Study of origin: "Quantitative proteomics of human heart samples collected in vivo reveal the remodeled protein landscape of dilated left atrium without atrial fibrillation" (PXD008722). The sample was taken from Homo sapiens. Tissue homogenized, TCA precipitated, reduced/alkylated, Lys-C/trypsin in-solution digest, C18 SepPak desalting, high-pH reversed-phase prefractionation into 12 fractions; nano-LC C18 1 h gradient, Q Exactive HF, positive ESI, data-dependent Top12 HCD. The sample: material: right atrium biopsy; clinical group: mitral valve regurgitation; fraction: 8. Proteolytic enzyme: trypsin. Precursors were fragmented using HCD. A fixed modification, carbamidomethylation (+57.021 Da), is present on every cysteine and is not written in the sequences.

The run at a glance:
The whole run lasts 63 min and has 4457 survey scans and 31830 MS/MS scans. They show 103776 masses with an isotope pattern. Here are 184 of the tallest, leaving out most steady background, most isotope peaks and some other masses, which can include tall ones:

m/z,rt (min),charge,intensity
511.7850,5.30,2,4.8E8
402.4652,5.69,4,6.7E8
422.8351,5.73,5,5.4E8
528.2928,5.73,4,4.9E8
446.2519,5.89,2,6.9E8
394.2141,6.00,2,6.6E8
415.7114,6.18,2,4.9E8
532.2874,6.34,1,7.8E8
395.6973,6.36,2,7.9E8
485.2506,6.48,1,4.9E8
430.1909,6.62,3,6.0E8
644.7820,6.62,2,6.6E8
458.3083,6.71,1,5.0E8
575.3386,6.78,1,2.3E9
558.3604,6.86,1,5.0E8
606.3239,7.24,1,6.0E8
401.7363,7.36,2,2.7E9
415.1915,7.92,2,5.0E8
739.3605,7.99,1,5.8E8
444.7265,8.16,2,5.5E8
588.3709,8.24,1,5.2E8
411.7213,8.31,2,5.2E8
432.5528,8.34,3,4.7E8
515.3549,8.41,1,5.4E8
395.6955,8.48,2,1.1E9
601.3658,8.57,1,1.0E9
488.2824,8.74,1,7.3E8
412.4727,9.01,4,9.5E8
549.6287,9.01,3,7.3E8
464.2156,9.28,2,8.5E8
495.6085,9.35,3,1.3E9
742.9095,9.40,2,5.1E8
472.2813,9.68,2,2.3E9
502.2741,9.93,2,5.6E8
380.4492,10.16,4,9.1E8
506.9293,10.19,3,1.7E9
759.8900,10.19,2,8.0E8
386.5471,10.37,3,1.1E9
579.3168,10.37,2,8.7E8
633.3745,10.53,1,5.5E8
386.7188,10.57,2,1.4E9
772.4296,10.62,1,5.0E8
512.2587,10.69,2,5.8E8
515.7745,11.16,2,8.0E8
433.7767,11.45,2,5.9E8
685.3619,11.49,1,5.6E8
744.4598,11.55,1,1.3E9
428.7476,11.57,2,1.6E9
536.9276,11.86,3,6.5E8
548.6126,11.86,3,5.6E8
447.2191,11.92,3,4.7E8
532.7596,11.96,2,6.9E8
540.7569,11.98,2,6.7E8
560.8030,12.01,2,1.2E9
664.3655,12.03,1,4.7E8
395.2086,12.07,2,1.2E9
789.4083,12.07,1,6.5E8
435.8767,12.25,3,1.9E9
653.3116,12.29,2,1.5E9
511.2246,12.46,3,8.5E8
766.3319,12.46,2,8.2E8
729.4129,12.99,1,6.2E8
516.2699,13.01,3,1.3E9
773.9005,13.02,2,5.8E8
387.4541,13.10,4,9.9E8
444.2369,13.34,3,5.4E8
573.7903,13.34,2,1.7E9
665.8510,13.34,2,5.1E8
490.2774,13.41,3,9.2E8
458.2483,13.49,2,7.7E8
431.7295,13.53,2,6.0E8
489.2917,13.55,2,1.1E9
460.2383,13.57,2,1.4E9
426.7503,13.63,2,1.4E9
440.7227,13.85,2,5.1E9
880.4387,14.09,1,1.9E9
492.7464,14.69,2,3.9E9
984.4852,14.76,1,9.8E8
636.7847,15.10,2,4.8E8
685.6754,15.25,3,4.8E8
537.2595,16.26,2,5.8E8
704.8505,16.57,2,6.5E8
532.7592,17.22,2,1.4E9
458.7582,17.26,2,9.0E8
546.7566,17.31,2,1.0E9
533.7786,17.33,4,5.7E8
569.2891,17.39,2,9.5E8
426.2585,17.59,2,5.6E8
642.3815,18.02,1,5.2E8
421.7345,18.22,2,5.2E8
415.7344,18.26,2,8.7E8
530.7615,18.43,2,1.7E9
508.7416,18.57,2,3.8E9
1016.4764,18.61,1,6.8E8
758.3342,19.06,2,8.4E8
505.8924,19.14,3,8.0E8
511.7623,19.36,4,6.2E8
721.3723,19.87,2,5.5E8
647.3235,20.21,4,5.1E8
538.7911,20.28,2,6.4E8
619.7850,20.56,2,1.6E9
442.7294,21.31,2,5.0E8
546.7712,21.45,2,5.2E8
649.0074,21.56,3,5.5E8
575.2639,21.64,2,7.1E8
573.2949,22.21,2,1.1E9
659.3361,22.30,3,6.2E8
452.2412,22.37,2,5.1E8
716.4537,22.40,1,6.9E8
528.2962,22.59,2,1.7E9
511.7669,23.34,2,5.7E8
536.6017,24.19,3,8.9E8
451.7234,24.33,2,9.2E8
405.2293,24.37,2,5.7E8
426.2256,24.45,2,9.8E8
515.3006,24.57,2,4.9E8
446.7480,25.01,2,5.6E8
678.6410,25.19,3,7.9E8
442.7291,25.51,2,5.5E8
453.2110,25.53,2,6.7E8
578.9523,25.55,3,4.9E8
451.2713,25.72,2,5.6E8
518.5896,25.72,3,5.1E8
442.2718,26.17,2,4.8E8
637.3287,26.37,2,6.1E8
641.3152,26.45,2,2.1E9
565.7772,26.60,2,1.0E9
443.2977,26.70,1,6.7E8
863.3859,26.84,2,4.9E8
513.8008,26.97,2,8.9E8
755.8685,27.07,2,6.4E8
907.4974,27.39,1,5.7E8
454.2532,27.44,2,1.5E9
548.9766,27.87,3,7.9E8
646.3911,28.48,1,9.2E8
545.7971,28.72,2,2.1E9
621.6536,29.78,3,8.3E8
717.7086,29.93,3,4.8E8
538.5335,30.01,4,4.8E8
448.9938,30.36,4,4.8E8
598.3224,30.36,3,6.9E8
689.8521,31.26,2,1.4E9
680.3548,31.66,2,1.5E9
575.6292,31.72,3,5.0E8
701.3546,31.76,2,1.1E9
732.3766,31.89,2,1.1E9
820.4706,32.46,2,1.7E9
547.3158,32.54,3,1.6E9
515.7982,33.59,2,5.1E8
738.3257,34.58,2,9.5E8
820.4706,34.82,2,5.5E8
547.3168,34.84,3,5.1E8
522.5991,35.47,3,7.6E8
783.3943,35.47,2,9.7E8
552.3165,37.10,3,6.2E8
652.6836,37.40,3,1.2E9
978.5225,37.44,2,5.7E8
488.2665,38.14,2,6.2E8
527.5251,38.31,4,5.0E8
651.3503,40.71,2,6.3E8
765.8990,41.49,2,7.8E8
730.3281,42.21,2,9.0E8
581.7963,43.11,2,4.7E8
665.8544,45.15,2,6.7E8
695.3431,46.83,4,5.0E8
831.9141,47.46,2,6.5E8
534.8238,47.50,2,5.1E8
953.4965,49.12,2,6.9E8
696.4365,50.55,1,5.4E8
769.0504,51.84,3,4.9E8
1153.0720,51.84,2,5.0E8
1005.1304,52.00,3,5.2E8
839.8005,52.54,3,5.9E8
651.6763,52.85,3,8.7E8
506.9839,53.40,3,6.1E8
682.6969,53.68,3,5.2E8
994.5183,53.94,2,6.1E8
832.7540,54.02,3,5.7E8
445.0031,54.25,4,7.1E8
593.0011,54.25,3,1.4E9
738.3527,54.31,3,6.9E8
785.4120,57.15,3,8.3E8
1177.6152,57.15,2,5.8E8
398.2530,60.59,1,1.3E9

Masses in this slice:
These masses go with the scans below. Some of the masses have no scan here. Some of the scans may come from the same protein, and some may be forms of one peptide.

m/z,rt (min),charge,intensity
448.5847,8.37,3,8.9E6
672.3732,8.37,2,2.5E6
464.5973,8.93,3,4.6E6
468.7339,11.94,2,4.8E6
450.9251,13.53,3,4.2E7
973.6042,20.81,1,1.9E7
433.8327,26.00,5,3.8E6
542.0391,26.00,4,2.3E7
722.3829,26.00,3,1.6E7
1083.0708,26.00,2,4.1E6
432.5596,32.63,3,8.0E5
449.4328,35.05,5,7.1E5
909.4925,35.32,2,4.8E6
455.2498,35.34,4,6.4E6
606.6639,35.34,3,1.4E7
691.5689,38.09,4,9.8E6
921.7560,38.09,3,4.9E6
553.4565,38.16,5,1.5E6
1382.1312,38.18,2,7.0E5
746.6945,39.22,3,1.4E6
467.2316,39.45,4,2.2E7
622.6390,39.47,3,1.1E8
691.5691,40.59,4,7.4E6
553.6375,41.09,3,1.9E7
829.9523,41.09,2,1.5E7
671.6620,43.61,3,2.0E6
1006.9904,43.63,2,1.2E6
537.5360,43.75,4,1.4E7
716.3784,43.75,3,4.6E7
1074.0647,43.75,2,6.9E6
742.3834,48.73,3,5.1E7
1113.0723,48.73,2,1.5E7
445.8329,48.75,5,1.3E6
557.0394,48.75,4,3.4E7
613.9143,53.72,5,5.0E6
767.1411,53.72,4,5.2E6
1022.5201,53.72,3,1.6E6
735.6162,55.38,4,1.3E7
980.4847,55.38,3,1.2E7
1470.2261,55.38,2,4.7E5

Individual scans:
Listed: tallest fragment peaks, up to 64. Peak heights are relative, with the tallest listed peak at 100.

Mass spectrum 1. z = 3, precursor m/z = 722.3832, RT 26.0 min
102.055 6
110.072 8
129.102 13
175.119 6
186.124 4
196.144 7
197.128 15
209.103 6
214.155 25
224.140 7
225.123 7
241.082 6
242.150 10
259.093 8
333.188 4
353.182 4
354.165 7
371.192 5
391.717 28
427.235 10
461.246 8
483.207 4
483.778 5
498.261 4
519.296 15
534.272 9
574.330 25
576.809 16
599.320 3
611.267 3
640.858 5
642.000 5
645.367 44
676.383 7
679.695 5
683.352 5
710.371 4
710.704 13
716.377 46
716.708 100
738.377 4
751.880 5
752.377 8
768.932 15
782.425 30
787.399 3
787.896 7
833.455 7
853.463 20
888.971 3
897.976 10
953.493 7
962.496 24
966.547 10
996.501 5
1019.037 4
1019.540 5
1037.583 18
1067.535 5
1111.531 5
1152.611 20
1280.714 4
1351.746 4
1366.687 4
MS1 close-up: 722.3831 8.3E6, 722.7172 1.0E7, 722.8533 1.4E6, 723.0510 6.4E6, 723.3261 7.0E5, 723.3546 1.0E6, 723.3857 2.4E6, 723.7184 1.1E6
Leading candidate: QLEEEGKAKN(+0.98)ALAHALQSAR
ID confidence: firm, 99%
Assignments: 102.055: Imm-E, 110.072: Imm-H, 175.119: y1, 186.124: internal-GK, 209.103: internal-AH, 214.155: a2, 224.140: b2-H2O, 225.123: b2-NH3, 241.082: internal-EE-H2O, 242.150: b2, 259.093: internal-EE, 333.188: y3, 353.182: b3-H2O, 354.165: b3-NH3, 371.192: b3, 391.717: y7^2, 427.235: y8^2, 461.246: y4, 483.207: b4-NH3, 483.778: y9^2, 498.261: b9-H2O^2, 519.296: y10^2, 574.330: y5, 576.809: y11^2, 611.267: b5-H2O, 640.858: y12^2, 642.000: y18^3, 645.367: y6, 679.695: y19^3, 683.352: b13-H2O^2, 716.377: precursor-H2O^3, 716.708: precursor-NH3^3, 751.880: b14-H2O^2, 752.377: b14-NH3^2, 768.932: y15^2, 782.425: y7, 787.399: b15-H2O^2, 787.896: b15-NH3^2, 833.455: y16^2, 853.463: y8, 888.971: y17-H2O^2, 897.976: y17^2, 953.493: y18-H2O^2, 962.496: y18^2, 966.547: y9, 996.501: b9-NH3, 1019.037: y19^2, 1019.540: y19^2 isotope, 1037.583: y10, 1111.531: b10-NH3, 1152.611: y11, 1280.714: y12, 1351.746: y13, 1366.687: b13-NH3

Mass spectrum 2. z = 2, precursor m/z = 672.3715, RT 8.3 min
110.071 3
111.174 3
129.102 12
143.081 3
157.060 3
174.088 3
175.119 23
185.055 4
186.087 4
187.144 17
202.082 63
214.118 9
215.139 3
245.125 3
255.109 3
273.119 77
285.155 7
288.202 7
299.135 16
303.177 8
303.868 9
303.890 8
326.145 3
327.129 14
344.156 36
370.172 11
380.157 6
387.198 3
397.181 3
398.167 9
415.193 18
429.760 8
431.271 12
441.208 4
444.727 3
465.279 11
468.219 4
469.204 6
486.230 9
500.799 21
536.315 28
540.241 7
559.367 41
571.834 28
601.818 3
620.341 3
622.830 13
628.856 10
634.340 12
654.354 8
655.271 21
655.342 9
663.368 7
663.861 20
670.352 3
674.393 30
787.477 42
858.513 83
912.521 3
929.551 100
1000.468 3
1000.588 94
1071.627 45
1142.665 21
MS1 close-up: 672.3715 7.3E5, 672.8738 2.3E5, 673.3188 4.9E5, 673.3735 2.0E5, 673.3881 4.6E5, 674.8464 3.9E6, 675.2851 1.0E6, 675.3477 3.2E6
Leading candidate: SNAAAAALDKKQR
ID confidence: firm, 99%
Assignments: 143.081: internal-AA, 174.088: a2, 175.119: y1, 185.055: b2-NH3, 186.087: internal-NA, 202.082: b2, 214.118: internal-AAA, 245.125: a3, 255.109: b3-H2O, 273.119: b3, 285.155: internal-AAAA, 303.177: y2, 326.145: b4-H2O, 327.129: b4-NH3, 344.156: b4, 387.198: a5, 397.181: b5-H2O, 398.167: b5-NH3, 415.193: b5, 429.760: y7^2, 431.271: y3, 465.279: y8^2, 468.219: b6-H2O, 469.204: b6-NH3, 486.230: b6, 500.799: y9^2, 536.315: y10^2, 540.241: b7-NH3, 559.367: y4, 571.834: y11^2, 620.341: y12-NH3^2, 628.856: y12^2, 663.368: precursor-H2O^2, 663.861: precursor-NH3^2, 670.352: b8, 674.393: y5, 787.477: y6, 858.513: y7, 912.521: y8-NH3, 929.551: y8, 1000.588: y9, 1071.627: y10, 1142.665: y11

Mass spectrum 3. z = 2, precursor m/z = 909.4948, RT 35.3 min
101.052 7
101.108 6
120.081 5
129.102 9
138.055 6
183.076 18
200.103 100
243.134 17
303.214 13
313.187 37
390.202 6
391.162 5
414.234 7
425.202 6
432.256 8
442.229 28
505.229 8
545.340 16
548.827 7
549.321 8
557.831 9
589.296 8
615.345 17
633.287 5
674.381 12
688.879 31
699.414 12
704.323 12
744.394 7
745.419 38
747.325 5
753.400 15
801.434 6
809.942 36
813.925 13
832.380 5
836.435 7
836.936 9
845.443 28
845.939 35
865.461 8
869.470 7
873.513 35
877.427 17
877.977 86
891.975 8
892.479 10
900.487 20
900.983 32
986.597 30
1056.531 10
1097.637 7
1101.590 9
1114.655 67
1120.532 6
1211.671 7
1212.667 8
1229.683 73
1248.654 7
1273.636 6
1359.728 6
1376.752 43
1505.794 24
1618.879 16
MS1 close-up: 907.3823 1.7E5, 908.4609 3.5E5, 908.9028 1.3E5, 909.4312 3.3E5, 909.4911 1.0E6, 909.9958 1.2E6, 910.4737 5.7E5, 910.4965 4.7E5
Leading candidate: AQLEFN(+0.98)QIKAEIERK
ID confidence: firm, 99%
Assignments: 101.108: Imm-K, 120.081: Imm-F, 129.102: y1-H2O, 183.076: b2-NH3, 200.103: b2, 243.134: internal-LE, 303.214: y2, 313.187: b3, 390.202: internal-LEF, 391.162: internal-FN(+0.98)Q, 414.234: a4, 425.202: b4-NH3, 432.256: y3, 442.229: b4, 505.229: internal-LEFN(+0.98), 545.340: y4, 548.827: y9-H2O^2, 549.321: y9-NH3^2, 557.831: y9^2, 589.296: b5, 615.345: y10^2, 674.381: y5, 688.879: y11^2, 704.323: b6, 744.394: y12-H2O^2, 745.419: y6, 753.400: y12^2, 801.434: y13-NH3^2, 809.942: y13^2, 832.380: b7, 836.435: b14^2, 836.936: b14^2 isotope, 865.461: y14-NH3^2, 873.513: y7, 900.487: precursor-H2O^2, 900.983: precursor-NH3^2, 986.597: y8, 1056.531: b9-NH3, 1097.637: y9-NH3, 1114.655: y9, 1211.671: y10-H2O, 1212.667: y10-NH3, 1229.683: y10, 1273.636: b11, 1359.728: y11-NH3, 1376.752: y11, 1505.794: y12, 1618.879: y13

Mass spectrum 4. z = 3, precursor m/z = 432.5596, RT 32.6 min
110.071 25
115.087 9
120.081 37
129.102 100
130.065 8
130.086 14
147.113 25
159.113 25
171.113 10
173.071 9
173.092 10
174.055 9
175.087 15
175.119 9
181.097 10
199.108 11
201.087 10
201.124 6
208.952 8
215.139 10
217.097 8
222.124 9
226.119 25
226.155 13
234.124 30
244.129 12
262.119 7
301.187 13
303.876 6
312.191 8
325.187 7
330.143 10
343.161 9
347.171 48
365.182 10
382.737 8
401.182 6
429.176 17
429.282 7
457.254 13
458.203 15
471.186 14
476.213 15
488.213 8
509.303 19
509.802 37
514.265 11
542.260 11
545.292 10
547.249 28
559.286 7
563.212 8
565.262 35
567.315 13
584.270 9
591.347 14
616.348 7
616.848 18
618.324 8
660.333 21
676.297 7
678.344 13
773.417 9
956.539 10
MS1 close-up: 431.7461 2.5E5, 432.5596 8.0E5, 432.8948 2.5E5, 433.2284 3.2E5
Leading candidate: NFDKILAEW(+31.99)K
ID confidence: good, 90%
Assignments: 120.081: Imm-F, 129.102: y1-H2O, 130.086: y1-NH3, 147.113: y1, 234.124: a2, 262.119: b2, 347.171: y2-H2O, 365.182: y2, 476.213: y3-H2O, 488.213: b4-NH3, 547.249: y4-H2O, 565.262: y4, 618.324: b5, 660.333: y5-H2O, 678.344: y5, 773.417: y6-H2O

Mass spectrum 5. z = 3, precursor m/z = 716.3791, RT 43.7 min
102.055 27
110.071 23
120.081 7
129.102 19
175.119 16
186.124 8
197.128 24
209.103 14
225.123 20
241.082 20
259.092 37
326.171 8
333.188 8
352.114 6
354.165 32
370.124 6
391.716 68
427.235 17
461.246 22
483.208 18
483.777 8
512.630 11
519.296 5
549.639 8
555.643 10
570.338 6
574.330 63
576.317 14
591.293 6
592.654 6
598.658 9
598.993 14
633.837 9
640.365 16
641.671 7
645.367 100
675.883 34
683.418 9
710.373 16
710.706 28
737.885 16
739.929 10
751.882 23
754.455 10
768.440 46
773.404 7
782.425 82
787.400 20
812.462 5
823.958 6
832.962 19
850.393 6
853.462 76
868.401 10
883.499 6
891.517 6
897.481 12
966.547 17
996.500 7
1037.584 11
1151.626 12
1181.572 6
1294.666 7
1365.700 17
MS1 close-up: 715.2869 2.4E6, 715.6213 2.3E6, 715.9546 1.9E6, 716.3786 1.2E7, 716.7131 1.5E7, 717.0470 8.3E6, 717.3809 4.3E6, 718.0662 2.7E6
Against scan 1, this peptide measures about 18.01 Da lighter. Recurring here: scan 1's y7, y7^2, y8, y8^2, y9, y9^2, y10 and y10^2.
Leading candidate: (-17.03)-QLEEEGKAKNALAHALQSAR
ID confidence: firm, 99%
Assignments: 102.055: Imm-E, 110.071: Imm-H, 175.119: y1, 186.124: internal-GK, 197.128: a2, 209.103: internal-AH, 225.123: b2, 241.082: internal-EE-H2O, 259.092: internal-EE, 326.171: a3, 333.188: y3, 354.165: b3, 391.716: y7^2, 427.235: y8^2, 461.246: y4, 483.208: b4, 483.777: y9^2, 519.296: y10^2, 574.330: y5, 576.317: y11^2, 591.293: b11^2, 598.658: y17^3, 598.993: y17^3 isotope, 640.365: y12^2, 641.671: y18^3, 645.367: y6, 675.883: y13^2, 710.373: precursor-H2O^3, 710.706: precursor-NH3^3, 739.929: y14^2, 751.882: b14^2, 768.440: y15^2, 782.425: y7, 787.400: b15^2, 823.958: y16-H2O^2, 832.962: y16^2, 850.393: b8-H2O, 853.462: y8, 868.401: b8, 897.481: y17^2, 966.547: y9, 996.500: b9, 1037.584: y10, 1151.626: y11, 1181.572: b11, 1294.666: b12, 1365.700: b13

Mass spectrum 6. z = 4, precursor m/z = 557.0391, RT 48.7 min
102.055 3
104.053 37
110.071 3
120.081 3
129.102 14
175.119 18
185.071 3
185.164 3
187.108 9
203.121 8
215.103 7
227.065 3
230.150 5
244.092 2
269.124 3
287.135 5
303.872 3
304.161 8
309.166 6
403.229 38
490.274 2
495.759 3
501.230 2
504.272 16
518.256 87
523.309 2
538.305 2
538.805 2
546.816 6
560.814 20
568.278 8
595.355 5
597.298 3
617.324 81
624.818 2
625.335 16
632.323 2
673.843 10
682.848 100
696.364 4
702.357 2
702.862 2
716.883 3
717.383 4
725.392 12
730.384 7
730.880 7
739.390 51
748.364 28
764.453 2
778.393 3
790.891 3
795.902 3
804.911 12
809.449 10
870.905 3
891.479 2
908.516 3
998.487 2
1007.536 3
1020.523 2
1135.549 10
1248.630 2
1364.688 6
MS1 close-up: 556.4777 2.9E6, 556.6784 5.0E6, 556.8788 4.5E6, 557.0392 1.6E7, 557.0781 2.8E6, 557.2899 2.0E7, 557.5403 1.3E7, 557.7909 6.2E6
Leading candidate: TKHRLQNEIEDLMVDVER
ID confidence: firm, 99%
Assignments: 102.055: Imm-E, 104.053: Imm-M, 110.071: Imm-H, 175.119: y1, 187.108: internal-VD-CO, 215.103: internal-VD, 230.150: b2, 244.092: internal-NE, 287.135: y2-NH3, 304.161: y2, 309.166: y5^2, 403.229: y3, 495.759: b8-NH3^2, 501.230: y4-NH3, 504.272: b8^2, 518.256: y4, 523.309: b4, 560.814: b9^2, 617.324: y5, 625.335: b10^2, 673.843: b11-H2O^2, 682.848: b11^2, 730.384: b12-H2O^2, 730.880: b12-NH3^2, 739.390: b12^2, 748.364: y6, 764.453: b6, 795.902: b13-H2O^2, 804.911: b13^2, 1007.536: b8, 1364.688: b11

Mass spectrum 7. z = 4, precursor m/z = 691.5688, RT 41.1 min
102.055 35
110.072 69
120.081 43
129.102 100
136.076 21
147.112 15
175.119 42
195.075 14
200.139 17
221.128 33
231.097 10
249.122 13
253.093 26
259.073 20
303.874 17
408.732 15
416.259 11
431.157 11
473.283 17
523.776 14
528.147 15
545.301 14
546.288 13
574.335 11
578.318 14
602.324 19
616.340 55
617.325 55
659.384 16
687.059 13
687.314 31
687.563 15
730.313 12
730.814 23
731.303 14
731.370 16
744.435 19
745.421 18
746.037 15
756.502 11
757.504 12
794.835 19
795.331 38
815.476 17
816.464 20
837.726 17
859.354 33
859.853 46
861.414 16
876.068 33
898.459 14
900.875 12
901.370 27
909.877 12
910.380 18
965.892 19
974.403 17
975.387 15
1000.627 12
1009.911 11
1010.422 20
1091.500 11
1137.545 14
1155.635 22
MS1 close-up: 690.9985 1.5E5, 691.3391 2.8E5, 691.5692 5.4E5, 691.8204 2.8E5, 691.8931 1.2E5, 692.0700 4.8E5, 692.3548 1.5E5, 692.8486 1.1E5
Leading candidate: HDCDLLREQYEEETEAKAELQ(+0.98)R
ID confidence: tentative, 50%
Assignments: 102.055: Imm-E, 110.072: Imm-H, 136.076: Imm-Y, 175.119: y1, 200.139: internal-AK, 231.097: internal-ET, 253.093: b2, 408.732: y7^2, 523.776: y9^2, 528.147: b4, 546.288: y4, 617.325: y5, 687.059: precursor-H2O^4, 687.314: precursor-NH3^4, 687.563: precursor-NH3^4 isotope, 730.313: b11^2, 745.421: y6, 746.037: y18^3, 794.835: b12^2, 816.464: y7, 837.726: y20^3, 859.354: b13^2, 859.853: b13^2 isotope, 876.068: y21^3, 900.875: b14-H2O^2, 901.370: b14-NH3^2, 909.877: b14^2, 910.380: b14^2 isotope, 965.892: b15-NH3^2, 974.403: b15^2, 1009.911: b16^2, 1010.422: b16^2 isotope

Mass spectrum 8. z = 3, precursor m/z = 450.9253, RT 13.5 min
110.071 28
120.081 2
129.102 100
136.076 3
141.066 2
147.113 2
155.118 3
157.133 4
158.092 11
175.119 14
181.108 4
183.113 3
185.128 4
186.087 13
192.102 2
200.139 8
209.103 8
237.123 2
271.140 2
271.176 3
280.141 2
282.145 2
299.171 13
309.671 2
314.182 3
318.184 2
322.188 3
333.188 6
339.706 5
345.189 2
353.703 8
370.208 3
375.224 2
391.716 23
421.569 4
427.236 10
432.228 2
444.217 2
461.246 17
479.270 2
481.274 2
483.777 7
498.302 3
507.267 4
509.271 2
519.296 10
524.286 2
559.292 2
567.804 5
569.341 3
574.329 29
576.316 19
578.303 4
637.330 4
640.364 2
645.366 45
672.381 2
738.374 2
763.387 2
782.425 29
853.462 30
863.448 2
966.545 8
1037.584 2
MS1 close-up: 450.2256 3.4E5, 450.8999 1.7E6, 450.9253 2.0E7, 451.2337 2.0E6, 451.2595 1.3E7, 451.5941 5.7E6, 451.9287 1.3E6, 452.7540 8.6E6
Against scan 5, the neutral mass is about 796.36 Da lighter. The peaks in common include scan 5's y8, y8^2, y9, y9^2, y10, y10^2, y11^2 and y12^2. Moved by the same mass, divided by the ion's charge: scan 5's b9 to 200.139 (b2 here), b12 to 498.302 (b5 here), b13 to 569.341 (b6 here), b14^2 to 353.703 (b7^2 here).
Leading candidate: AKNALAHALQSAR
ID confidence: firm, 99%
Assignments: 110.071: Imm-H, 157.133: internal-AL-CO, 158.092: y1-NH3, 175.119: y1, 181.108: internal-AH-CO, 183.113: b2-NH3, 185.128: internal-AL, 186.087: internal-NA, 200.139: b2, 209.103: internal-AH, 280.141: internal-AHA, 299.171: internal-NAL, 314.182: b3, 322.188: internal-LAH, 333.188: y3, 345.189: b7-NH3^2, 353.703: b7^2, 370.208: internal-NALA, 391.716: y7^2, 427.236: y8^2, 444.217: y4-NH3, 461.246: y4, 481.274: b5-NH3, 483.777: y9^2, 498.302: b5, 519.296: y10^2, 567.804: y11-NH3^2, 569.341: b6, 574.329: y5, 576.316: y11^2, 640.364: y12^2, 645.366: y6, 782.425: y7, 853.462: y8, 966.545: y9, 1037.584: y10

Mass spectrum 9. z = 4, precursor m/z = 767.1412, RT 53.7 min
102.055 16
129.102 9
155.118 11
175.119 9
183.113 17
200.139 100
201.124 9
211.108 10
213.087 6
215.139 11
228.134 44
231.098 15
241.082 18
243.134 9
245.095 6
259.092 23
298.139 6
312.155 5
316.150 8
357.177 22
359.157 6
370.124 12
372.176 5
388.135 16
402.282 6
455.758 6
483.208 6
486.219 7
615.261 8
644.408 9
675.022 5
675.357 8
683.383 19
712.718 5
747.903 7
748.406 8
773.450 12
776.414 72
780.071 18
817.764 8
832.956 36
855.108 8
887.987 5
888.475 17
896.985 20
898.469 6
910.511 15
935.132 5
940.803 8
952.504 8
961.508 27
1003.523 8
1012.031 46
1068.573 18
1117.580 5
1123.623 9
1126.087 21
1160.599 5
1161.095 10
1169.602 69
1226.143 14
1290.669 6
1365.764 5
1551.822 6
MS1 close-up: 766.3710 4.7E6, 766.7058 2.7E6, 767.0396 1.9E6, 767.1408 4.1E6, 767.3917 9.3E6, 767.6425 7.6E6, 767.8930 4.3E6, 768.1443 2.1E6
Leading candidate: NLQ(+0.98)EEISDLTEQLGEGGKNVHELEKVR
ID confidence: firm, 98%
Assignments: 102.055: Imm-E, 175.119: y1, 183.113: internal-IS-H2O, 200.139: a2, 201.124: internal-IS, 211.108: b2-NH3, 213.087: internal-TE-H2O, 215.139: internal-LT, 228.134: b2, 231.098: internal-TE, 241.082: internal-Q(+0.98)E-H2O, 243.134: internal-LQ(+0.98), 259.092: internal-Q(+0.98)E, 298.139: internal-ISD-H2O, 316.150: internal-ISD, 357.177: b3, 359.157: internal-TEQ, 370.124: internal-Q(+0.98)EE-H2O, 372.176: internal-LQ(+0.98)E, 388.135: internal-Q(+0.98)EE, 402.282: y3, 455.758: y7^2, 486.219: b4, 615.261: b5, 644.408: y5, 675.022: y18^3, 675.357: y18^3 isotope, 683.383: y12^2, 712.718: y19^3, 747.903: y13^2, 748.406: y13^2 isotope, 773.450: y6, 776.414: y14^2, 780.071: y21^3, 817.764: y22^3, 832.956: y15^2, 887.987: y16-H2O^2, 888.475: y16-NH3^2, 896.985: y16^2, 910.511: y7, 952.504: y17-H2O^2, 961.508: y17^2, 1003.523: y18-NH3^2, 1012.031: y18^2, 1068.573: y19^2, 1117.580: y20-NH3^2, 1123.623: y9, 1126.087: y20^2, 1160.599: y21-H2O^2, 1161.095: y21-NH3^2, 1169.602: y21^2, 1226.143: y22^2, 1290.669: y23^2, 1365.764: y12, 1551.822: y14

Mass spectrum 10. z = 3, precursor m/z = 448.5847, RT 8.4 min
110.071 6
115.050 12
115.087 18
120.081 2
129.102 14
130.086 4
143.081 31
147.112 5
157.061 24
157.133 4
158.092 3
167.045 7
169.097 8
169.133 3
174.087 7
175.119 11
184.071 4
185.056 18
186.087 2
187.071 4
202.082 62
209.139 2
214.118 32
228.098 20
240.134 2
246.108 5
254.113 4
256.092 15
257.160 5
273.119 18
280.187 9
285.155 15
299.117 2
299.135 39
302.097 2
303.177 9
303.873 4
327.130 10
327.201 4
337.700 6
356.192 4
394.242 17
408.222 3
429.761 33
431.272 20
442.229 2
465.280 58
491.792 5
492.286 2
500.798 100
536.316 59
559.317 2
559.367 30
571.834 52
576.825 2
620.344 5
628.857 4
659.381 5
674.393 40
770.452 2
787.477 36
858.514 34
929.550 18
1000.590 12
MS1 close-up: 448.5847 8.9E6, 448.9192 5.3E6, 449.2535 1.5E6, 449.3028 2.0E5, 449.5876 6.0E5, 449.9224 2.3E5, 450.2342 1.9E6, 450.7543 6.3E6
The same neutral mass as scan 2, in a different charge state and at about the same time. The peaks in common include scan 2's y7^2, y8, y8^2, y9, y9^2, y10^2, y11^2 and y12^2.
Leading candidate: SNAAAAALDKKQR
ID confidence: firm, 99%
Assignments: 115.087: internal-AA-CO, 143.081: internal-AA, 158.092: y1-NH3, 174.087: a2, 175.119: y1, 184.071: b2-H2O, 185.056: b2-NH3, 186.087: internal-NA, 202.082: b2, 214.118: internal-AAA, 256.092: b3-NH3, 257.160: internal-KQ, 273.119: b3, 280.187: y4^2, 285.155: internal-AAAA, 303.177: y2, 327.130: b4-NH3, 327.201: internal-AAAL, 337.700: y5^2, 394.242: y6^2, 429.761: y7^2, 431.272: y3, 465.280: y8^2, 491.792: y9-H2O^2, 492.286: y9-NH3^2, 500.798: y9^2, 536.316: y10^2, 559.367: y4, 571.834: y11^2, 620.344: y12-NH3^2, 628.857: y12^2, 674.393: y5, 770.452: y6-NH3, 787.477: y6, 858.514: y7, 929.550: y8, 1000.590: y9

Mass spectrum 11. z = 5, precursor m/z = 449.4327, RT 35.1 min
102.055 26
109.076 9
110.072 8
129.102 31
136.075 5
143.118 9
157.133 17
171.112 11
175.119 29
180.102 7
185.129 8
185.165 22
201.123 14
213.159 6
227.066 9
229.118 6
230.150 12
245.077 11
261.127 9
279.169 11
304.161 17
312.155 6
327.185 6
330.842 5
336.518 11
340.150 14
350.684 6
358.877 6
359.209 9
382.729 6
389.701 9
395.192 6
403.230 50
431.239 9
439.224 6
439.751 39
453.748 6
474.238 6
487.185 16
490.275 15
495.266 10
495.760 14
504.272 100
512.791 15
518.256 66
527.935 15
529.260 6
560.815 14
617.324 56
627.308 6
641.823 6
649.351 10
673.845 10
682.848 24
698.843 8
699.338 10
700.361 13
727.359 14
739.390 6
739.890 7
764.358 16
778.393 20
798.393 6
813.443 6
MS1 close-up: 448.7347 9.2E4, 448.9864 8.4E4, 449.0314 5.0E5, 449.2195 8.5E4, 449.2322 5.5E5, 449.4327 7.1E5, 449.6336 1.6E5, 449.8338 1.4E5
Leading candidate: TKHRLQNEIEDLM(+15.99)VDVER selected as M+2
ID confidence: firm, 99%
Assignments: 102.055: Imm-E, 110.072: Imm-H, 175.119: y1, 201.123: internal-DL-CO, 227.066: internal-ED-H2O, 229.118: internal-DL, 230.150: b2, 245.077: internal-ED, 261.127: internal-LM(+15.99), 304.161: y2, 336.518: b8^3, 382.729: b6^2, 403.230: y3, 431.239: b7-NH3^2, 439.224: y7^2, 439.751: b7^2, 495.266: b8-H2O^2, 495.760: b8-NH3^2, 504.272: b8^2, 518.256: y4, 560.815: b9^2, 617.324: y5, 673.845: b11-H2O^2, 682.848: b11^2, 700.361: y6-CH4SO, 739.390: b12^2, 739.890: b12^2 isotope, 764.358: y6, 813.443: y7-CH4SO

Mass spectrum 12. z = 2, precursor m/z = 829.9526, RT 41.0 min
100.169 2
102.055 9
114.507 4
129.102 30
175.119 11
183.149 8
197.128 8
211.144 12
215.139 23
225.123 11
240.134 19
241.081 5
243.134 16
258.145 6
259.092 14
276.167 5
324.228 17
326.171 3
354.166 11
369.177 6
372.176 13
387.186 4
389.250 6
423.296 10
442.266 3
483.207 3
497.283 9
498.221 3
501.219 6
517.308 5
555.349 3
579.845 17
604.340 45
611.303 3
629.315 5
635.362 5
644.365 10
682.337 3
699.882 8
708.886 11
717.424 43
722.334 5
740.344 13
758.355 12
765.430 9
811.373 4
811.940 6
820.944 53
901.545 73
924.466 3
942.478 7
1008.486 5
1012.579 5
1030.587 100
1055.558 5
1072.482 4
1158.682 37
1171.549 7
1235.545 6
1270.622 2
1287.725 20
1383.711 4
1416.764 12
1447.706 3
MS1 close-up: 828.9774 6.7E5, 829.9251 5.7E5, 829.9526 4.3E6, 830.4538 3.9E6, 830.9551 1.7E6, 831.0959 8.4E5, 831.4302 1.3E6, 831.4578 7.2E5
Leading candidate: Q(+0.98)LEEKEALISQLTR
ID confidence: firm, 99%
Assignments: 102.055: a1, 175.119: y1, 215.139: a2, 225.123: b2-H2O, 240.134: internal-EK-H2O, 241.081: internal-EE-H2O, 243.134: b2, 258.145: internal-EK, 259.092: internal-EE, 276.167: y2, 354.166: b3-H2O, 369.177: internal-EEK-H2O, 372.176: b3, 387.186: internal-EEK, 389.250: y3, 442.266: y8-H2O^2, 483.207: b4-H2O, 501.219: b4, 517.308: y4, 579.845: y10^2, 604.340: y5, 611.303: b5-H2O, 629.315: b5, 635.362: y11-H2O^2, 644.365: y11^2, 699.882: y12-H2O^2, 708.886: y12^2, 717.424: y6, 740.344: b6-H2O, 758.355: b6, 765.430: y13^2, 820.944: precursor-H2O^2, 901.545: y8, 924.466: b8-H2O, 942.478: b8, 1012.579: y9-H2O, 1030.587: y9, 1055.558: b9, 1158.682: y10, 1287.725: y11, 1416.764: y12

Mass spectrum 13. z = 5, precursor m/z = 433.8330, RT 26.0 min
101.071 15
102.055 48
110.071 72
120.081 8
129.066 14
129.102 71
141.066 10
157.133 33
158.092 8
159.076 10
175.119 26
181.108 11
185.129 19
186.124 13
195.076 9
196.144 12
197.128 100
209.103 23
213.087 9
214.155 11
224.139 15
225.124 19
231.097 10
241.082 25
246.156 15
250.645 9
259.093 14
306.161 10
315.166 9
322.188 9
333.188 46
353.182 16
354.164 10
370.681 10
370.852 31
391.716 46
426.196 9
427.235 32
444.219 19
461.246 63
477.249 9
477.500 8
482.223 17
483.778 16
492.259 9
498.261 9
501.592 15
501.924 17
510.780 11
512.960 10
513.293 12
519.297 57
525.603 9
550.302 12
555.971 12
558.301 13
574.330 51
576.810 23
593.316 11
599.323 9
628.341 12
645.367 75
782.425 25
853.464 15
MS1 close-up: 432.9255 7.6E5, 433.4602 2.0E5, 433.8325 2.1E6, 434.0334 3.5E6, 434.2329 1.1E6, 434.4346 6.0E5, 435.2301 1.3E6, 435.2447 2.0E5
The same neutral mass as scan 1, at another charge and at about the same time. Shared peaks include scan 1's y6, y7, y7^2, y8, y8^2, y9^2, y10^2 and y11^2.
Leading candidate: QLEEEGKAKN(+0.98)ALAHALQSAR
ID confidence: firm, 98%
Assignments: 101.071: a1, 102.055: Imm-E, 110.071: Imm-H, 141.066: internal-SA-H2O, 157.133: internal-AL-CO, 158.092: y1-NH3, 159.076: internal-SA, 175.119: y1, 181.108: internal-AH-CO, 185.129: internal-AL, 186.124: internal-GK, 209.103: internal-AH, 214.155: a2, 224.139: b2-H2O, 225.124: b2-NH3, 231.097: internal-EE-CO, 241.082: internal-EE-H2O, 246.156: y2, 259.093: internal-EE, 315.166: internal-EGK, 322.188: internal-LAH, 333.188: y3, 353.182: b3-H2O, 354.164: b3-NH3, 391.716: y7^2, 427.235: y8^2, 444.219: y4-NH3, 461.246: y4, 482.223: b4-H2O, 483.778: y9^2, 498.261: b9-H2O^2, 510.780: y10-NH3^2, 512.960: y15^3, 513.293: y15^3 isotope, 519.297: y10^2, 555.971: y16^3, 574.330: y5, 576.810: y11^2, 628.341: y6-NH3, 645.367: y6, 782.425: y7, 853.464: y8

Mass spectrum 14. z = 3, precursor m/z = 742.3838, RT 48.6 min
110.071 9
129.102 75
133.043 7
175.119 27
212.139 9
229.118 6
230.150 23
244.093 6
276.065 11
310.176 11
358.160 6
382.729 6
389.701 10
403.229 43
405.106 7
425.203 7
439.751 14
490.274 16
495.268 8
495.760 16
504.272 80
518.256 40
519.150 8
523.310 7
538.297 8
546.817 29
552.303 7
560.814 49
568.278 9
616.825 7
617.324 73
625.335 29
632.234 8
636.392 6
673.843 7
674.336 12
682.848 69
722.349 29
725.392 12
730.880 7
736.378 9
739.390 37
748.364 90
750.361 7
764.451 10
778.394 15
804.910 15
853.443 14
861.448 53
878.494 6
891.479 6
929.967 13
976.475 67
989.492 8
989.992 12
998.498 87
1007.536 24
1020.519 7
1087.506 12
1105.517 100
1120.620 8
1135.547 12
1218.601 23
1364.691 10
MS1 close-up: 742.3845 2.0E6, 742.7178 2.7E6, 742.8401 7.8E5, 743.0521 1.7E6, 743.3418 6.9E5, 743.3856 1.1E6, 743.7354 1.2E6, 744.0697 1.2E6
Same neutral mass as scan 6, in a different charge state and at about the same time. The peaks in common include scan 6's b11^2, b12^2, b13^2, y1, y3, y4, y5 and y6.
Leading candidate: TKHRLQNEIEDLMVDVER
ID confidence: firm, 99%
Assignments: 110.071: Imm-H, 175.119: y1, 212.139: b2-H2O, 229.118: internal-DL, 230.150: b2, 244.093: internal-NE, 358.160: internal-IED, 382.729: b6^2, 403.229: y3, 439.751: b7^2, 495.268: b8-H2O^2, 495.760: b8-NH3^2, 504.272: b8^2, 518.256: y4, 523.310: b4, 552.303: b9-NH3^2, 560.814: b9^2, 616.825: b10-NH3^2, 617.324: y5, 625.335: b10^2, 636.392: b5, 673.843: b11-H2O^2, 682.848: b11^2, 722.349: y12-H2O^2, 730.880: b12-NH3^2, 736.378: precursor-H2O^3, 739.390: b12^2, 748.364: y6, 764.451: b6, 804.910: b13^2, 861.448: y7, 878.494: b7, 929.967: y15^2, 976.475: y8, 989.492: y16-H2O^2, 989.992: y16-NH3^2, 998.498: y16^2, 1007.536: b8, 1087.506: y9-H2O, 1105.517: y9, 1120.620: b9, 1218.601: y10, 1364.691: b11

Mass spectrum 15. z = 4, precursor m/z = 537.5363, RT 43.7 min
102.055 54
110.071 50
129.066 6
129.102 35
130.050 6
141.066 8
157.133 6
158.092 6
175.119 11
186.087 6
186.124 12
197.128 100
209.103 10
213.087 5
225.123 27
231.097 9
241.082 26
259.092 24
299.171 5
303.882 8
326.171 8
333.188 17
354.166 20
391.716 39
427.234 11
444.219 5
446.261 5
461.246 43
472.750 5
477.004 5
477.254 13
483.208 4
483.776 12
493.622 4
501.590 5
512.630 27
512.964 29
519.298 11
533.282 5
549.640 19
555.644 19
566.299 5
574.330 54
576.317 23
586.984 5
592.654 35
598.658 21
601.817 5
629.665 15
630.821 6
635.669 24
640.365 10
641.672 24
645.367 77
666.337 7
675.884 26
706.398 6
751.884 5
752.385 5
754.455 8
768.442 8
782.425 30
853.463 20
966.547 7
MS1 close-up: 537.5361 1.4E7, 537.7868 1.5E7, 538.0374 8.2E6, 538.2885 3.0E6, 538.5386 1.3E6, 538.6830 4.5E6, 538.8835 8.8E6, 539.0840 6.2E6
The same neutral mass as scan 5, in a different charge state and at about the same time. Recurring here: that scan's y9^2, y10^2, y11^2, y12^2, y13^2, y15^2, y17^3 and y18^3.
Leading candidate: (-17.03)-QLEEEGKAKNALAHALQSAR
ID confidence: firm, 99%
Assignments: 102.055: Imm-E, 110.071: Imm-H, 158.092: y1-NH3, 175.119: y1, 186.087: internal-NA, 186.124: internal-GK, 197.128: a2, 209.103: internal-AH, 225.123: b2, 231.097: internal-EE-CO, 241.082: internal-EE-H2O, 259.092: internal-EE, 299.171: internal-NAL, 326.171: a3, 333.188: y3, 354.166: b3, 391.716: y7^2, 427.234: y8^2, 444.219: y4-NH3, 461.246: y4, 483.208: b4, 483.776: y9^2, 493.622: y14^3, 501.590: b14^3, 512.630: y15^3, 512.964: y15^3 isotope, 519.298: y10^2, 533.282: precursor-NH3^4, 555.644: y16^3, 574.330: y5, 576.317: y11^2, 598.658: y17^3, 640.365: y12^2, 641.672: y18^3, 645.367: y6, 675.884: y13^2, 751.884: b14^2, 752.385: b14^2 isotope, 768.442: y15^2, 782.425: y7, 853.463: y8, 966.547: y9

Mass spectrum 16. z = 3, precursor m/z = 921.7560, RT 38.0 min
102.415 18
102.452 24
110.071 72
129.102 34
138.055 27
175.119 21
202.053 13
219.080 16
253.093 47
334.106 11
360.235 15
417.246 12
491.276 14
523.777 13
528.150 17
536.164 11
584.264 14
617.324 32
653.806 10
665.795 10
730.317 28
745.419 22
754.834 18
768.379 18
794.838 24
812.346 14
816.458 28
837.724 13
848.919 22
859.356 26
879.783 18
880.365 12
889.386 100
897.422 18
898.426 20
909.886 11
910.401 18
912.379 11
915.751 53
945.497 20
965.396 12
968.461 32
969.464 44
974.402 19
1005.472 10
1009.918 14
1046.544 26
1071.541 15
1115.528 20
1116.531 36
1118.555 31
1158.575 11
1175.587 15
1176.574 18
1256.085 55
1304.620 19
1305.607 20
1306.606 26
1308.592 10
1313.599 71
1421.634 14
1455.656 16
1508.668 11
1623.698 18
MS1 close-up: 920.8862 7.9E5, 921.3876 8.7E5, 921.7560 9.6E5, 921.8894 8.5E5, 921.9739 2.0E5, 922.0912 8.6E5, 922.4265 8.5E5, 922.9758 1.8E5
Leading candidate: HDCDLLREQYEEETEAKAELQ(+0.98)R
ID confidence: firm, 98%
Assignments: 110.071: Imm-H, 175.119: y1, 253.093: b2, 417.246: y3, 523.777: y9^2, 528.150: b4, 584.264: b9^2, 617.324: y5, 665.795: b10^2, 730.317: b11^2, 745.419: y6, 794.838: b12^2, 816.458: y7, 837.724: y20^3, 859.356: b13^2, 909.886: b14^2, 915.751: precursor-H2O^3, 945.497: y8, 965.396: b15-H2O^2, 974.402: b15^2, 1005.472: y16^2, 1009.918: b16^2, 1046.544: y9, 1118.555: y18^2, 1175.587: y10, 1256.085: y20^2, 1304.620: y11, 1313.599: y21^2

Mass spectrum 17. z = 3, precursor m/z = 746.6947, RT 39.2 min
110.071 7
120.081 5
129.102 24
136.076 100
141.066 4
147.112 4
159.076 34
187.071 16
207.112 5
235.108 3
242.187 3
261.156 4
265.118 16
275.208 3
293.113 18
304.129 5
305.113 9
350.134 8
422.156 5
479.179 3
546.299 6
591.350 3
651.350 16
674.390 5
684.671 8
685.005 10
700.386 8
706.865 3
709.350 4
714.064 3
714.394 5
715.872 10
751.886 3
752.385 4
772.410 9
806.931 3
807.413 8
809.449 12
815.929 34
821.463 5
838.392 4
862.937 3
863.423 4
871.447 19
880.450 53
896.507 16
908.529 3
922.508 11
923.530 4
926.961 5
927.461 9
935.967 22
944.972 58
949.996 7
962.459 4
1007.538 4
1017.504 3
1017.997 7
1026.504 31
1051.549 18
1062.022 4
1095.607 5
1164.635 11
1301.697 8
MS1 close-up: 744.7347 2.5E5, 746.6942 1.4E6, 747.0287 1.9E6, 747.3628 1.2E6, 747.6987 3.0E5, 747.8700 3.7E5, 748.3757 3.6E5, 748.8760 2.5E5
Leading candidate: N(+0.98)AYEESLEHLETFKRENK
ID confidence: firm, 99%
Assignments: 110.071: Imm-H, 120.081: Imm-F, 129.102: y1-H2O, 136.076: Imm-Y, 147.112: y1, 159.076: a2, 187.071: b2, 207.112: internal-AY-CO, 235.108: internal-AY, 261.156: y2, 265.118: internal-YE-CO, 293.113: internal-YE, 350.134: b3, 422.156: internal-YEE, 479.179: b4, 546.299: y4, 651.350: y10^2, 674.390: y5, 684.671: y16^3, 685.005: y16^3 isotope, 706.865: y11-H2O^2, 715.872: y11^2, 772.410: y12^2, 806.931: y13-H2O^2, 807.413: y13-NH3^2, 815.929: y13^2, 821.463: y6, 871.447: y14-H2O^2, 880.450: y14^2, 922.508: y7, 935.967: y15-H2O^2, 944.972: y15^2, 1017.504: y16-H2O^2, 1017.997: y16-NH3^2, 1026.504: y16^2, 1051.549: y8, 1062.022: y17^2, 1164.635: y9, 1301.697: y10

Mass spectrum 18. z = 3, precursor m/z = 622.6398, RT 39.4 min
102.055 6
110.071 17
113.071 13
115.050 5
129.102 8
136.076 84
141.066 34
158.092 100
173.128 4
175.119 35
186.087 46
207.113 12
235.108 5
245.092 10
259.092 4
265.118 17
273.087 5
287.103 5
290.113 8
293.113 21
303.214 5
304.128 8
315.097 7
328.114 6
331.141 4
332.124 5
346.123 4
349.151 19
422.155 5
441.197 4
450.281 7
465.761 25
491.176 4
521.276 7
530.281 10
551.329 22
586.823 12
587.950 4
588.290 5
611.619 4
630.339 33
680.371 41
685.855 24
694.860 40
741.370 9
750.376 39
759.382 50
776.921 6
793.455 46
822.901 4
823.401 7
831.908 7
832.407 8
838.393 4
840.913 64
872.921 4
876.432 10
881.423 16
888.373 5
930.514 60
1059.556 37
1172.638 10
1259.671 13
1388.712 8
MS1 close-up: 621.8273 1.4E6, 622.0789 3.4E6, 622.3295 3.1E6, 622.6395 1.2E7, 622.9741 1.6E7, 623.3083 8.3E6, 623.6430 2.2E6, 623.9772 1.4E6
Leading candidate: NAYEESLEHLETFKR
ID confidence: firm, 99%
Assignments: 102.055: Imm-E, 110.071: Imm-H, 136.076: Imm-Y, 158.092: a2, 175.119: y1, 186.087: b2, 207.113: internal-AY-CO, 235.108: internal-AY, 259.092: internal-EE, 265.118: internal-YE-CO, 293.113: internal-YE, 303.214: y2, 328.114: internal-EES-H2O, 331.141: b3-H2O, 332.124: b3-NH3, 346.123: internal-EES, 349.151: b3, 422.155: internal-YEE, 450.281: y3, 465.761: y7^2, 521.276: y8-H2O^2, 530.281: y8^2, 551.329: y4, 586.823: y9^2, 630.339: y10^2, 680.371: y5, 685.855: y11-H2O^2, 694.860: y11^2, 750.376: y12-H2O^2, 759.382: y12^2, 793.455: y6, 831.908: y13-H2O^2, 832.407: y13-NH3^2, 840.913: y13^2, 876.432: y14^2, 930.514: y7, 1059.556: y8, 1172.638: y9, 1259.671: y10, 1388.712: y11

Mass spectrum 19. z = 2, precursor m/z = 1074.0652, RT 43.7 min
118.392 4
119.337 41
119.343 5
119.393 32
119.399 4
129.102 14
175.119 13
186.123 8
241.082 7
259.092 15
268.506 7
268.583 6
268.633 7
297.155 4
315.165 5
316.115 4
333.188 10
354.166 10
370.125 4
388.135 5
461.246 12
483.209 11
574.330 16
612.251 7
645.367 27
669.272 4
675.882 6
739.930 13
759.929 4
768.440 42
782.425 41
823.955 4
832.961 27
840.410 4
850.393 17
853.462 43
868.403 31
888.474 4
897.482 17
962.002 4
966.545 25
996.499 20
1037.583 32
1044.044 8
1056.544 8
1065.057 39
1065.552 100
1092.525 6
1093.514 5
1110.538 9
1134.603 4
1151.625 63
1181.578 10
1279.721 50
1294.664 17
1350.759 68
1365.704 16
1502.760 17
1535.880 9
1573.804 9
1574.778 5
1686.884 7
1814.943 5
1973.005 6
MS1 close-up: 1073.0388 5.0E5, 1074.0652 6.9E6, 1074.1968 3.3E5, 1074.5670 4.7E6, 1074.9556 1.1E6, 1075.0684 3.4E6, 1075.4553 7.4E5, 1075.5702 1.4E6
Same neutral mass as scan 15, in a different charge state and at about the same time. Shared peaks include that scan's y4, y5, y6, y7, y8, y9, y13^2 and y15^2.
Leading candidate: (-17.03)-QLEEEGKAKNALAHALQSAR
ID confidence: firm, 99%
Assignments: 175.119: y1, 186.123: internal-GK, 241.082: internal-EE-H2O, 259.092: internal-EE, 297.155: internal-EGK-H2O, 315.165: internal-EGK, 316.115: internal-EEG, 333.188: y3, 354.166: b3, 370.125: internal-EEE-H2O, 388.135: internal-EEE, 461.246: y4, 483.209: b4, 574.330: y5, 612.251: b5, 645.367: y6, 669.272: b6, 675.882: y13^2, 739.930: y14^2, 759.929: y15-NH3^2, 768.440: y15^2, 782.425: y7, 823.955: y16-H2O^2, 832.961: y16^2, 840.410: a8, 850.393: b8-H2O, 853.462: y8, 868.403: b8, 888.474: y17-H2O^2, 897.482: y17^2, 962.002: y18^2, 966.545: y9, 996.499: b9, 1037.583: y10, 1065.057: precursor-H2O^2, 1065.552: precursor-NH3^2, 1092.525: b10-H2O, 1093.514: b10-NH3, 1110.538: b10, 1134.603: y11-NH3, 1151.625: y11, 1181.578: b11, 1279.721: y12, 1294.664: b12, 1350.759: y13, 1365.704: b13, 1502.760: b14, 1535.880: y15, 1573.804: b15, 1686.884: b16, 1814.943: b17, 1973.005: b19

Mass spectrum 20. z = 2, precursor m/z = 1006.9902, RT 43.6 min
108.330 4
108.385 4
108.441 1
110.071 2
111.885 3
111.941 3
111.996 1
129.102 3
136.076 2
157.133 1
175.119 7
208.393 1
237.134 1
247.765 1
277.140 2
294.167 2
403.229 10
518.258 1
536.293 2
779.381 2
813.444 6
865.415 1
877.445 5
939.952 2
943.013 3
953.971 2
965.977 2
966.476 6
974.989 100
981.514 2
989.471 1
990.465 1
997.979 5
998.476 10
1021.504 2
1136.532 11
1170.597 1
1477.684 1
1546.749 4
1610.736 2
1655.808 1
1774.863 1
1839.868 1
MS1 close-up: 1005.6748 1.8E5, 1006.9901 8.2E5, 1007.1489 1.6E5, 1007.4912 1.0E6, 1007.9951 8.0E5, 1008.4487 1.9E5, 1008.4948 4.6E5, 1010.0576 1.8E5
Against scan 6, the neutral mass is about 212.16 Da lighter. Shared peaks include that scan's y1, y3 and y4.
Leading candidate: HRLQ(+0.98)NEIEDLM(+15.99)VDVER
ID confidence: good, 95%
Assignments: 110.071: Imm-H, 175.119: y1, 277.140: b2-NH3, 294.167: b2, 403.229: y3, 518.258: y4, 536.293: b4, 779.381: b6, 813.444: y7-CH4SO, 877.445: y7, 974.989: precursor-CH4SO^2, 997.979: precursor-H2O^2, 998.476: precursor-NH3^2, 1021.504: b8, 1136.532: b9, 1170.597: y10-CH4SO, 1477.684: y12, 1546.749: b13-CH4SO, 1610.736: b13, 1655.808: y14-CH4SO, 1774.863: b15-CH4SO

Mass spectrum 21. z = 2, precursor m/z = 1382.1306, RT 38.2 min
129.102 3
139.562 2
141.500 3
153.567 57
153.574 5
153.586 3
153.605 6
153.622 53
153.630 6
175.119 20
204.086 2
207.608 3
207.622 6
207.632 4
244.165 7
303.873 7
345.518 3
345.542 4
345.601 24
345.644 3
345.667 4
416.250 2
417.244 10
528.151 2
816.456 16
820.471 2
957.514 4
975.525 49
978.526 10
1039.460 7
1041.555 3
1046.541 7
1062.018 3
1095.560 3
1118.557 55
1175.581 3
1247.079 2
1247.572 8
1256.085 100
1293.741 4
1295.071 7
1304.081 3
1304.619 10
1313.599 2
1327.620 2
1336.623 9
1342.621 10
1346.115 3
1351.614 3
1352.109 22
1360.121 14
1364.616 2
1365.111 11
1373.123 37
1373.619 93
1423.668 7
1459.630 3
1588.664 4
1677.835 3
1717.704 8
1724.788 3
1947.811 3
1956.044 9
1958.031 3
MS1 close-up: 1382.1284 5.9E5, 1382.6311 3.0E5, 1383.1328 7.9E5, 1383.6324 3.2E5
The same neutral mass as scan 16, in a different charge state and at about the same time. Recurring here: scan 16's y3, y7, y9, y10, y11, y18^2, y20^2 and y21^2.
Leading candidate: HDCDLLREQYEEETEAKAELQ(+0.98)R
ID confidence: good, 95%
Assignments: 175.119: y1, 417.244: y3, 528.151: b4, 816.456: y7, 1039.460: b8, 1046.541: y9, 1062.018: y17^2, 1118.557: y18^2, 1175.581: y10, 1247.079: y20-H2O^2, 1247.572: y20-NH3^2, 1256.085: y20^2, 1295.071: b21^2, 1304.619: y11, 1313.599: y21^2, 1373.123: precursor-H2O^2, 1373.619: precursor-NH3^2, 1459.630: b11, 1588.664: b12, 1717.704: b13, 1724.788: y14, 1947.811: b15

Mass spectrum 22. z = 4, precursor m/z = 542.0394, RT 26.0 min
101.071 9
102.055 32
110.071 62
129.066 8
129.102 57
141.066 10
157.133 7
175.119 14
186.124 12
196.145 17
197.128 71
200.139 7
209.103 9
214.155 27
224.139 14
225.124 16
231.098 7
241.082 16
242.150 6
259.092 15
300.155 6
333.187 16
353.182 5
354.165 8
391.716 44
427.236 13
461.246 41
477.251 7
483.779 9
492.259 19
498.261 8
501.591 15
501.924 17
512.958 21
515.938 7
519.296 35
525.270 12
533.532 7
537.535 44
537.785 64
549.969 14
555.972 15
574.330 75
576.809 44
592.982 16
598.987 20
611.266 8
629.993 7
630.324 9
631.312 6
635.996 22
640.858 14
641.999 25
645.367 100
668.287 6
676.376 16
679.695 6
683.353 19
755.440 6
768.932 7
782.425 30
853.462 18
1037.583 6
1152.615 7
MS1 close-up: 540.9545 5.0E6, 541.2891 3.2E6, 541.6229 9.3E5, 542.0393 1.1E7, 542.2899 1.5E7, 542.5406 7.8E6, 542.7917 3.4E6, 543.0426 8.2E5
The same neutral mass as scan 13, in a different charge state and at about the same time. The peaks in common include that scan's y7^2, y8, y8^2, y9^2, y10^2, y11^2, y15^3 and y16^3.
Leading candidate: QLEEEGKAKN(+0.98)ALAHALQSAR
ID confidence: firm, 99%
Assignments: 101.071: a1, 102.055: Imm-E, 110.071: Imm-H, 175.119: y1, 186.124: internal-GK, 200.139: internal-KA, 209.103: internal-AH, 214.155: a2, 224.139: b2-H2O, 225.124: b2-NH3, 231.098: internal-EE-CO, 241.082: internal-EE-H2O, 242.150: b2, 259.092: internal-EE, 300.155: internal-N(+0.98)AL, 333.187: y3, 353.182: b3-H2O, 354.165: b3-NH3, 391.716: y7^2, 427.236: y8^2, 461.246: y4, 483.779: y9^2, 498.261: b9-H2O^2, 512.958: y15^3, 519.296: y10^2, 537.535: precursor-H2O^4, 537.785: precursor-NH3^4, 555.972: y16^3, 574.330: y5, 576.809: y11^2, 598.987: y17^3, 611.266: b5-H2O, 640.858: y12^2, 641.999: y18^3, 645.367: y6, 668.287: b6-H2O, 676.376: y13^2, 679.695: y19^3, 683.353: b13-H2O^2, 768.932: y15^2, 782.425: y7, 853.462: y8, 1037.583: y10, 1152.615: y11

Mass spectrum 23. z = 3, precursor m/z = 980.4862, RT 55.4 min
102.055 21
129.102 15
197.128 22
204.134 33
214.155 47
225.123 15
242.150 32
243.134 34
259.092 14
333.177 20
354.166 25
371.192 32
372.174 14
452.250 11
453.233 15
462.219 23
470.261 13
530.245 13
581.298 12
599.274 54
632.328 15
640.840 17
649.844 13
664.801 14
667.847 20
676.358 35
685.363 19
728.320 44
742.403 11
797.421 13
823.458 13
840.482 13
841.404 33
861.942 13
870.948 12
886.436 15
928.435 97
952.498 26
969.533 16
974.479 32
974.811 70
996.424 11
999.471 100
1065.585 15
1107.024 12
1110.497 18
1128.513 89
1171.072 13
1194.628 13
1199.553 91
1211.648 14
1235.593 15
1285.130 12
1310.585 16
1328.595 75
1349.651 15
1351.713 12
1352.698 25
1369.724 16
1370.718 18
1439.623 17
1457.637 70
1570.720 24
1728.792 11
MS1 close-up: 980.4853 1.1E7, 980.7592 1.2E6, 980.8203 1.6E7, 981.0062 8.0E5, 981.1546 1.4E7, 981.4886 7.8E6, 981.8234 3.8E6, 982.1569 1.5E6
Leading candidate: QLEVEKLELQ(+0.98)SALEEAEASLEHEEGK
ID confidence: good, 95%
Assignments: 102.055: Imm-E, 129.102: y1-H2O, 204.134: y2, 214.155: a2, 225.123: b2-NH3, 242.150: b2, 243.134: internal-LE, 259.092: internal-EE, 333.177: y3, 354.166: b3-NH3, 371.192: b3, 372.174: internal-ELQ(+0.98), 452.250: b4-H2O, 453.233: b4-NH3, 462.219: y4, 470.261: b4, 581.298: b5-H2O, 599.274: y5, 640.840: b11-H2O^2, 649.844: b11^2, 664.801: y12^2, 676.358: b12-H2O^2, 685.363: b12^2, 728.320: y6, 797.421: b14-H2O^2, 823.458: b7-NH3, 840.482: b7, 841.404: y7, 861.942: b15-H2O^2, 870.948: b15^2, 928.435: y8, 952.498: b8-NH3, 974.479: precursor-H2O^3, 974.811: precursor-NH3^3, 999.471: y9, 1065.585: b9-NH3, 1107.024: y20^2, 1110.497: y10-H2O, 1128.513: y10, 1194.628: b10-NH3, 1199.553: y11, 1211.648: b10, 1235.593: y22^2, 1285.130: y23^2, 1310.585: y12-H2O, 1328.595: y12, 1349.651: y24^2, 1351.713: b12-H2O, 1352.698: b12-NH3, 1369.724: b12, 1370.718: b12 isotope, 1439.623: y13-H2O, 1457.637: y13, 1570.720: y14, 1728.792: y16

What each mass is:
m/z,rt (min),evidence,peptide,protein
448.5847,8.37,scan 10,SNAAAAALDKKQR,MYH6 (or a close relative)
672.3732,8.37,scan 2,SNAAAAALDKKQR,MYH6 (or a close relative)
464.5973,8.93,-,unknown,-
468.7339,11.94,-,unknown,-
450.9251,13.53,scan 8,AKNALAHALQSAR,MYH6 (or a close relative)
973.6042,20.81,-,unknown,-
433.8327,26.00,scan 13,QLEEEGKAKN(+0.98)ALAHALQSAR,MYH6
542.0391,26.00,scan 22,QLEEEGKAKN(+0.98)ALAHALQSAR,MYH6
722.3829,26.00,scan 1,QLEEEGKAKN(+0.98)ALAHALQSAR,MYH6
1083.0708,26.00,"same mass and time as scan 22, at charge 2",QLEEEGKAKN(+0.98)ALAHALQSAR,MYH6
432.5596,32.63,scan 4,NFDKILAEW(+31.99)K,MYH6 (or a close relative)
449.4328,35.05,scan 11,TKHRLQNEIEDLM(+15.99)VDVER selected as M+2,MYH6 (or a close relative)
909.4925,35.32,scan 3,AQLEFN(+0.98)QIKAEIERK,MYH6 (or a close relative)
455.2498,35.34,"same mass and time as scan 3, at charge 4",AQLEFN(+0.98)QIKAEIERK,MYH6 (or a close relative)
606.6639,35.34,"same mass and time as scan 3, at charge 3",AQLEFN(+0.98)QIKAEIERK,MYH6 (or a close relative)
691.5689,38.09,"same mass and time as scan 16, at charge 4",HDCDLLREQYEEETEAKAELQ(+0.98)R,MYH6 (or a close relative)
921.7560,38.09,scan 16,HDCDLLREQYEEETEAKAELQ(+0.98)R,MYH6 (or a close relative)
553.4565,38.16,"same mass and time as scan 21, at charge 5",HDCDLLREQYEEETEAKAELQ(+0.98)R,MYH6 (or a close relative)
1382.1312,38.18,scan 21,HDCDLLREQYEEETEAKAELQ(+0.98)R,MYH6 (or a close relative)
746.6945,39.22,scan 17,N(+0.98)AYEESLEHLETFKRENK,MYH6 (or a close relative)
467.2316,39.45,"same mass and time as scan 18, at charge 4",NAYEESLEHLETFKR,MYH6 (or a close relative)
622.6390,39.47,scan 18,NAYEESLEHLETFKR,MYH6 (or a close relative)
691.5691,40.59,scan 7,HDCDLLREQYEEETEAKAELQ(+0.98)R (only a guess),"MYH6 (or a close relative), if the peptide is right"
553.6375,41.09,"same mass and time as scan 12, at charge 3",Q(+0.98)LEEKEALISQLTR,MYH6
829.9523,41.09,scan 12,Q(+0.98)LEEKEALISQLTR,MYH6
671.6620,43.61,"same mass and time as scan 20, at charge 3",HRLQ(+0.98)NEIEDLM(+15.99)VDVER,MYH6 (or a close relative)
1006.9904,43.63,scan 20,HRLQ(+0.98)NEIEDLM(+15.99)VDVER,MYH6 (or a close relative)
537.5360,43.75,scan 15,(-17.03)-QLEEEGKAKNALAHALQSAR,MYH6
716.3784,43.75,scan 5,(-17.03)-QLEEEGKAKNALAHALQSAR,MYH6
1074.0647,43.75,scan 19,(-17.03)-QLEEEGKAKNALAHALQSAR,MYH6
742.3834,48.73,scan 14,TKHRLQNEIEDLMVDVER,MYH6 (or a close relative)
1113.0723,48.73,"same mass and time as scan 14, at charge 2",TKHRLQNEIEDLMVDVER,MYH6 (or a close relative)
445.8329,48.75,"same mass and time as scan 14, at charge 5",TKHRLQNEIEDLMVDVER,MYH6 (or a close relative)
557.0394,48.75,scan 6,TKHRLQNEIEDLMVDVER,MYH6 (or a close relative)
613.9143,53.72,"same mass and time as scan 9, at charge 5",NLQ(+0.98)EEISDLTEQLGEGGKNVHELEKVR,MYH6
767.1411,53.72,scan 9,NLQ(+0.98)EEISDLTEQLGEGGKNVHELEKVR,MYH6
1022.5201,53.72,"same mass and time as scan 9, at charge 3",NLQ(+0.98)EEISDLTEQLGEGGKNVHELEKVR,MYH6
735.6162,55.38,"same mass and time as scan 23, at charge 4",QLEVEKLELQ(+0.98)SALEEAEASLEHEEGK,MYH6
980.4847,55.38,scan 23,QLEVEKLELQ(+0.98)SALEEAEASLEHEEGK,MYH6
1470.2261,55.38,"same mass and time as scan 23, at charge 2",QLEVEKLELQ(+0.98)SALEEAEASLEHEEGK,MYH6

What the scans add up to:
- Scans 1, 2, 3, 4, 5, 6, 8, 9, 10, 11, 12, 13, 14, 15, 16, 17, 18, 19, 20, 21, 22 and 23: 13 peptides of Myosin-6 (MYH6, P13533). These scans cover residues 1292-1305, 1320-1361, 1419-1459, 1488-1532, 1534-1559 and 1563-1577 of its 1939 residues. 9 of the peptides could also come from a close relative. Scan 7 may belong here too.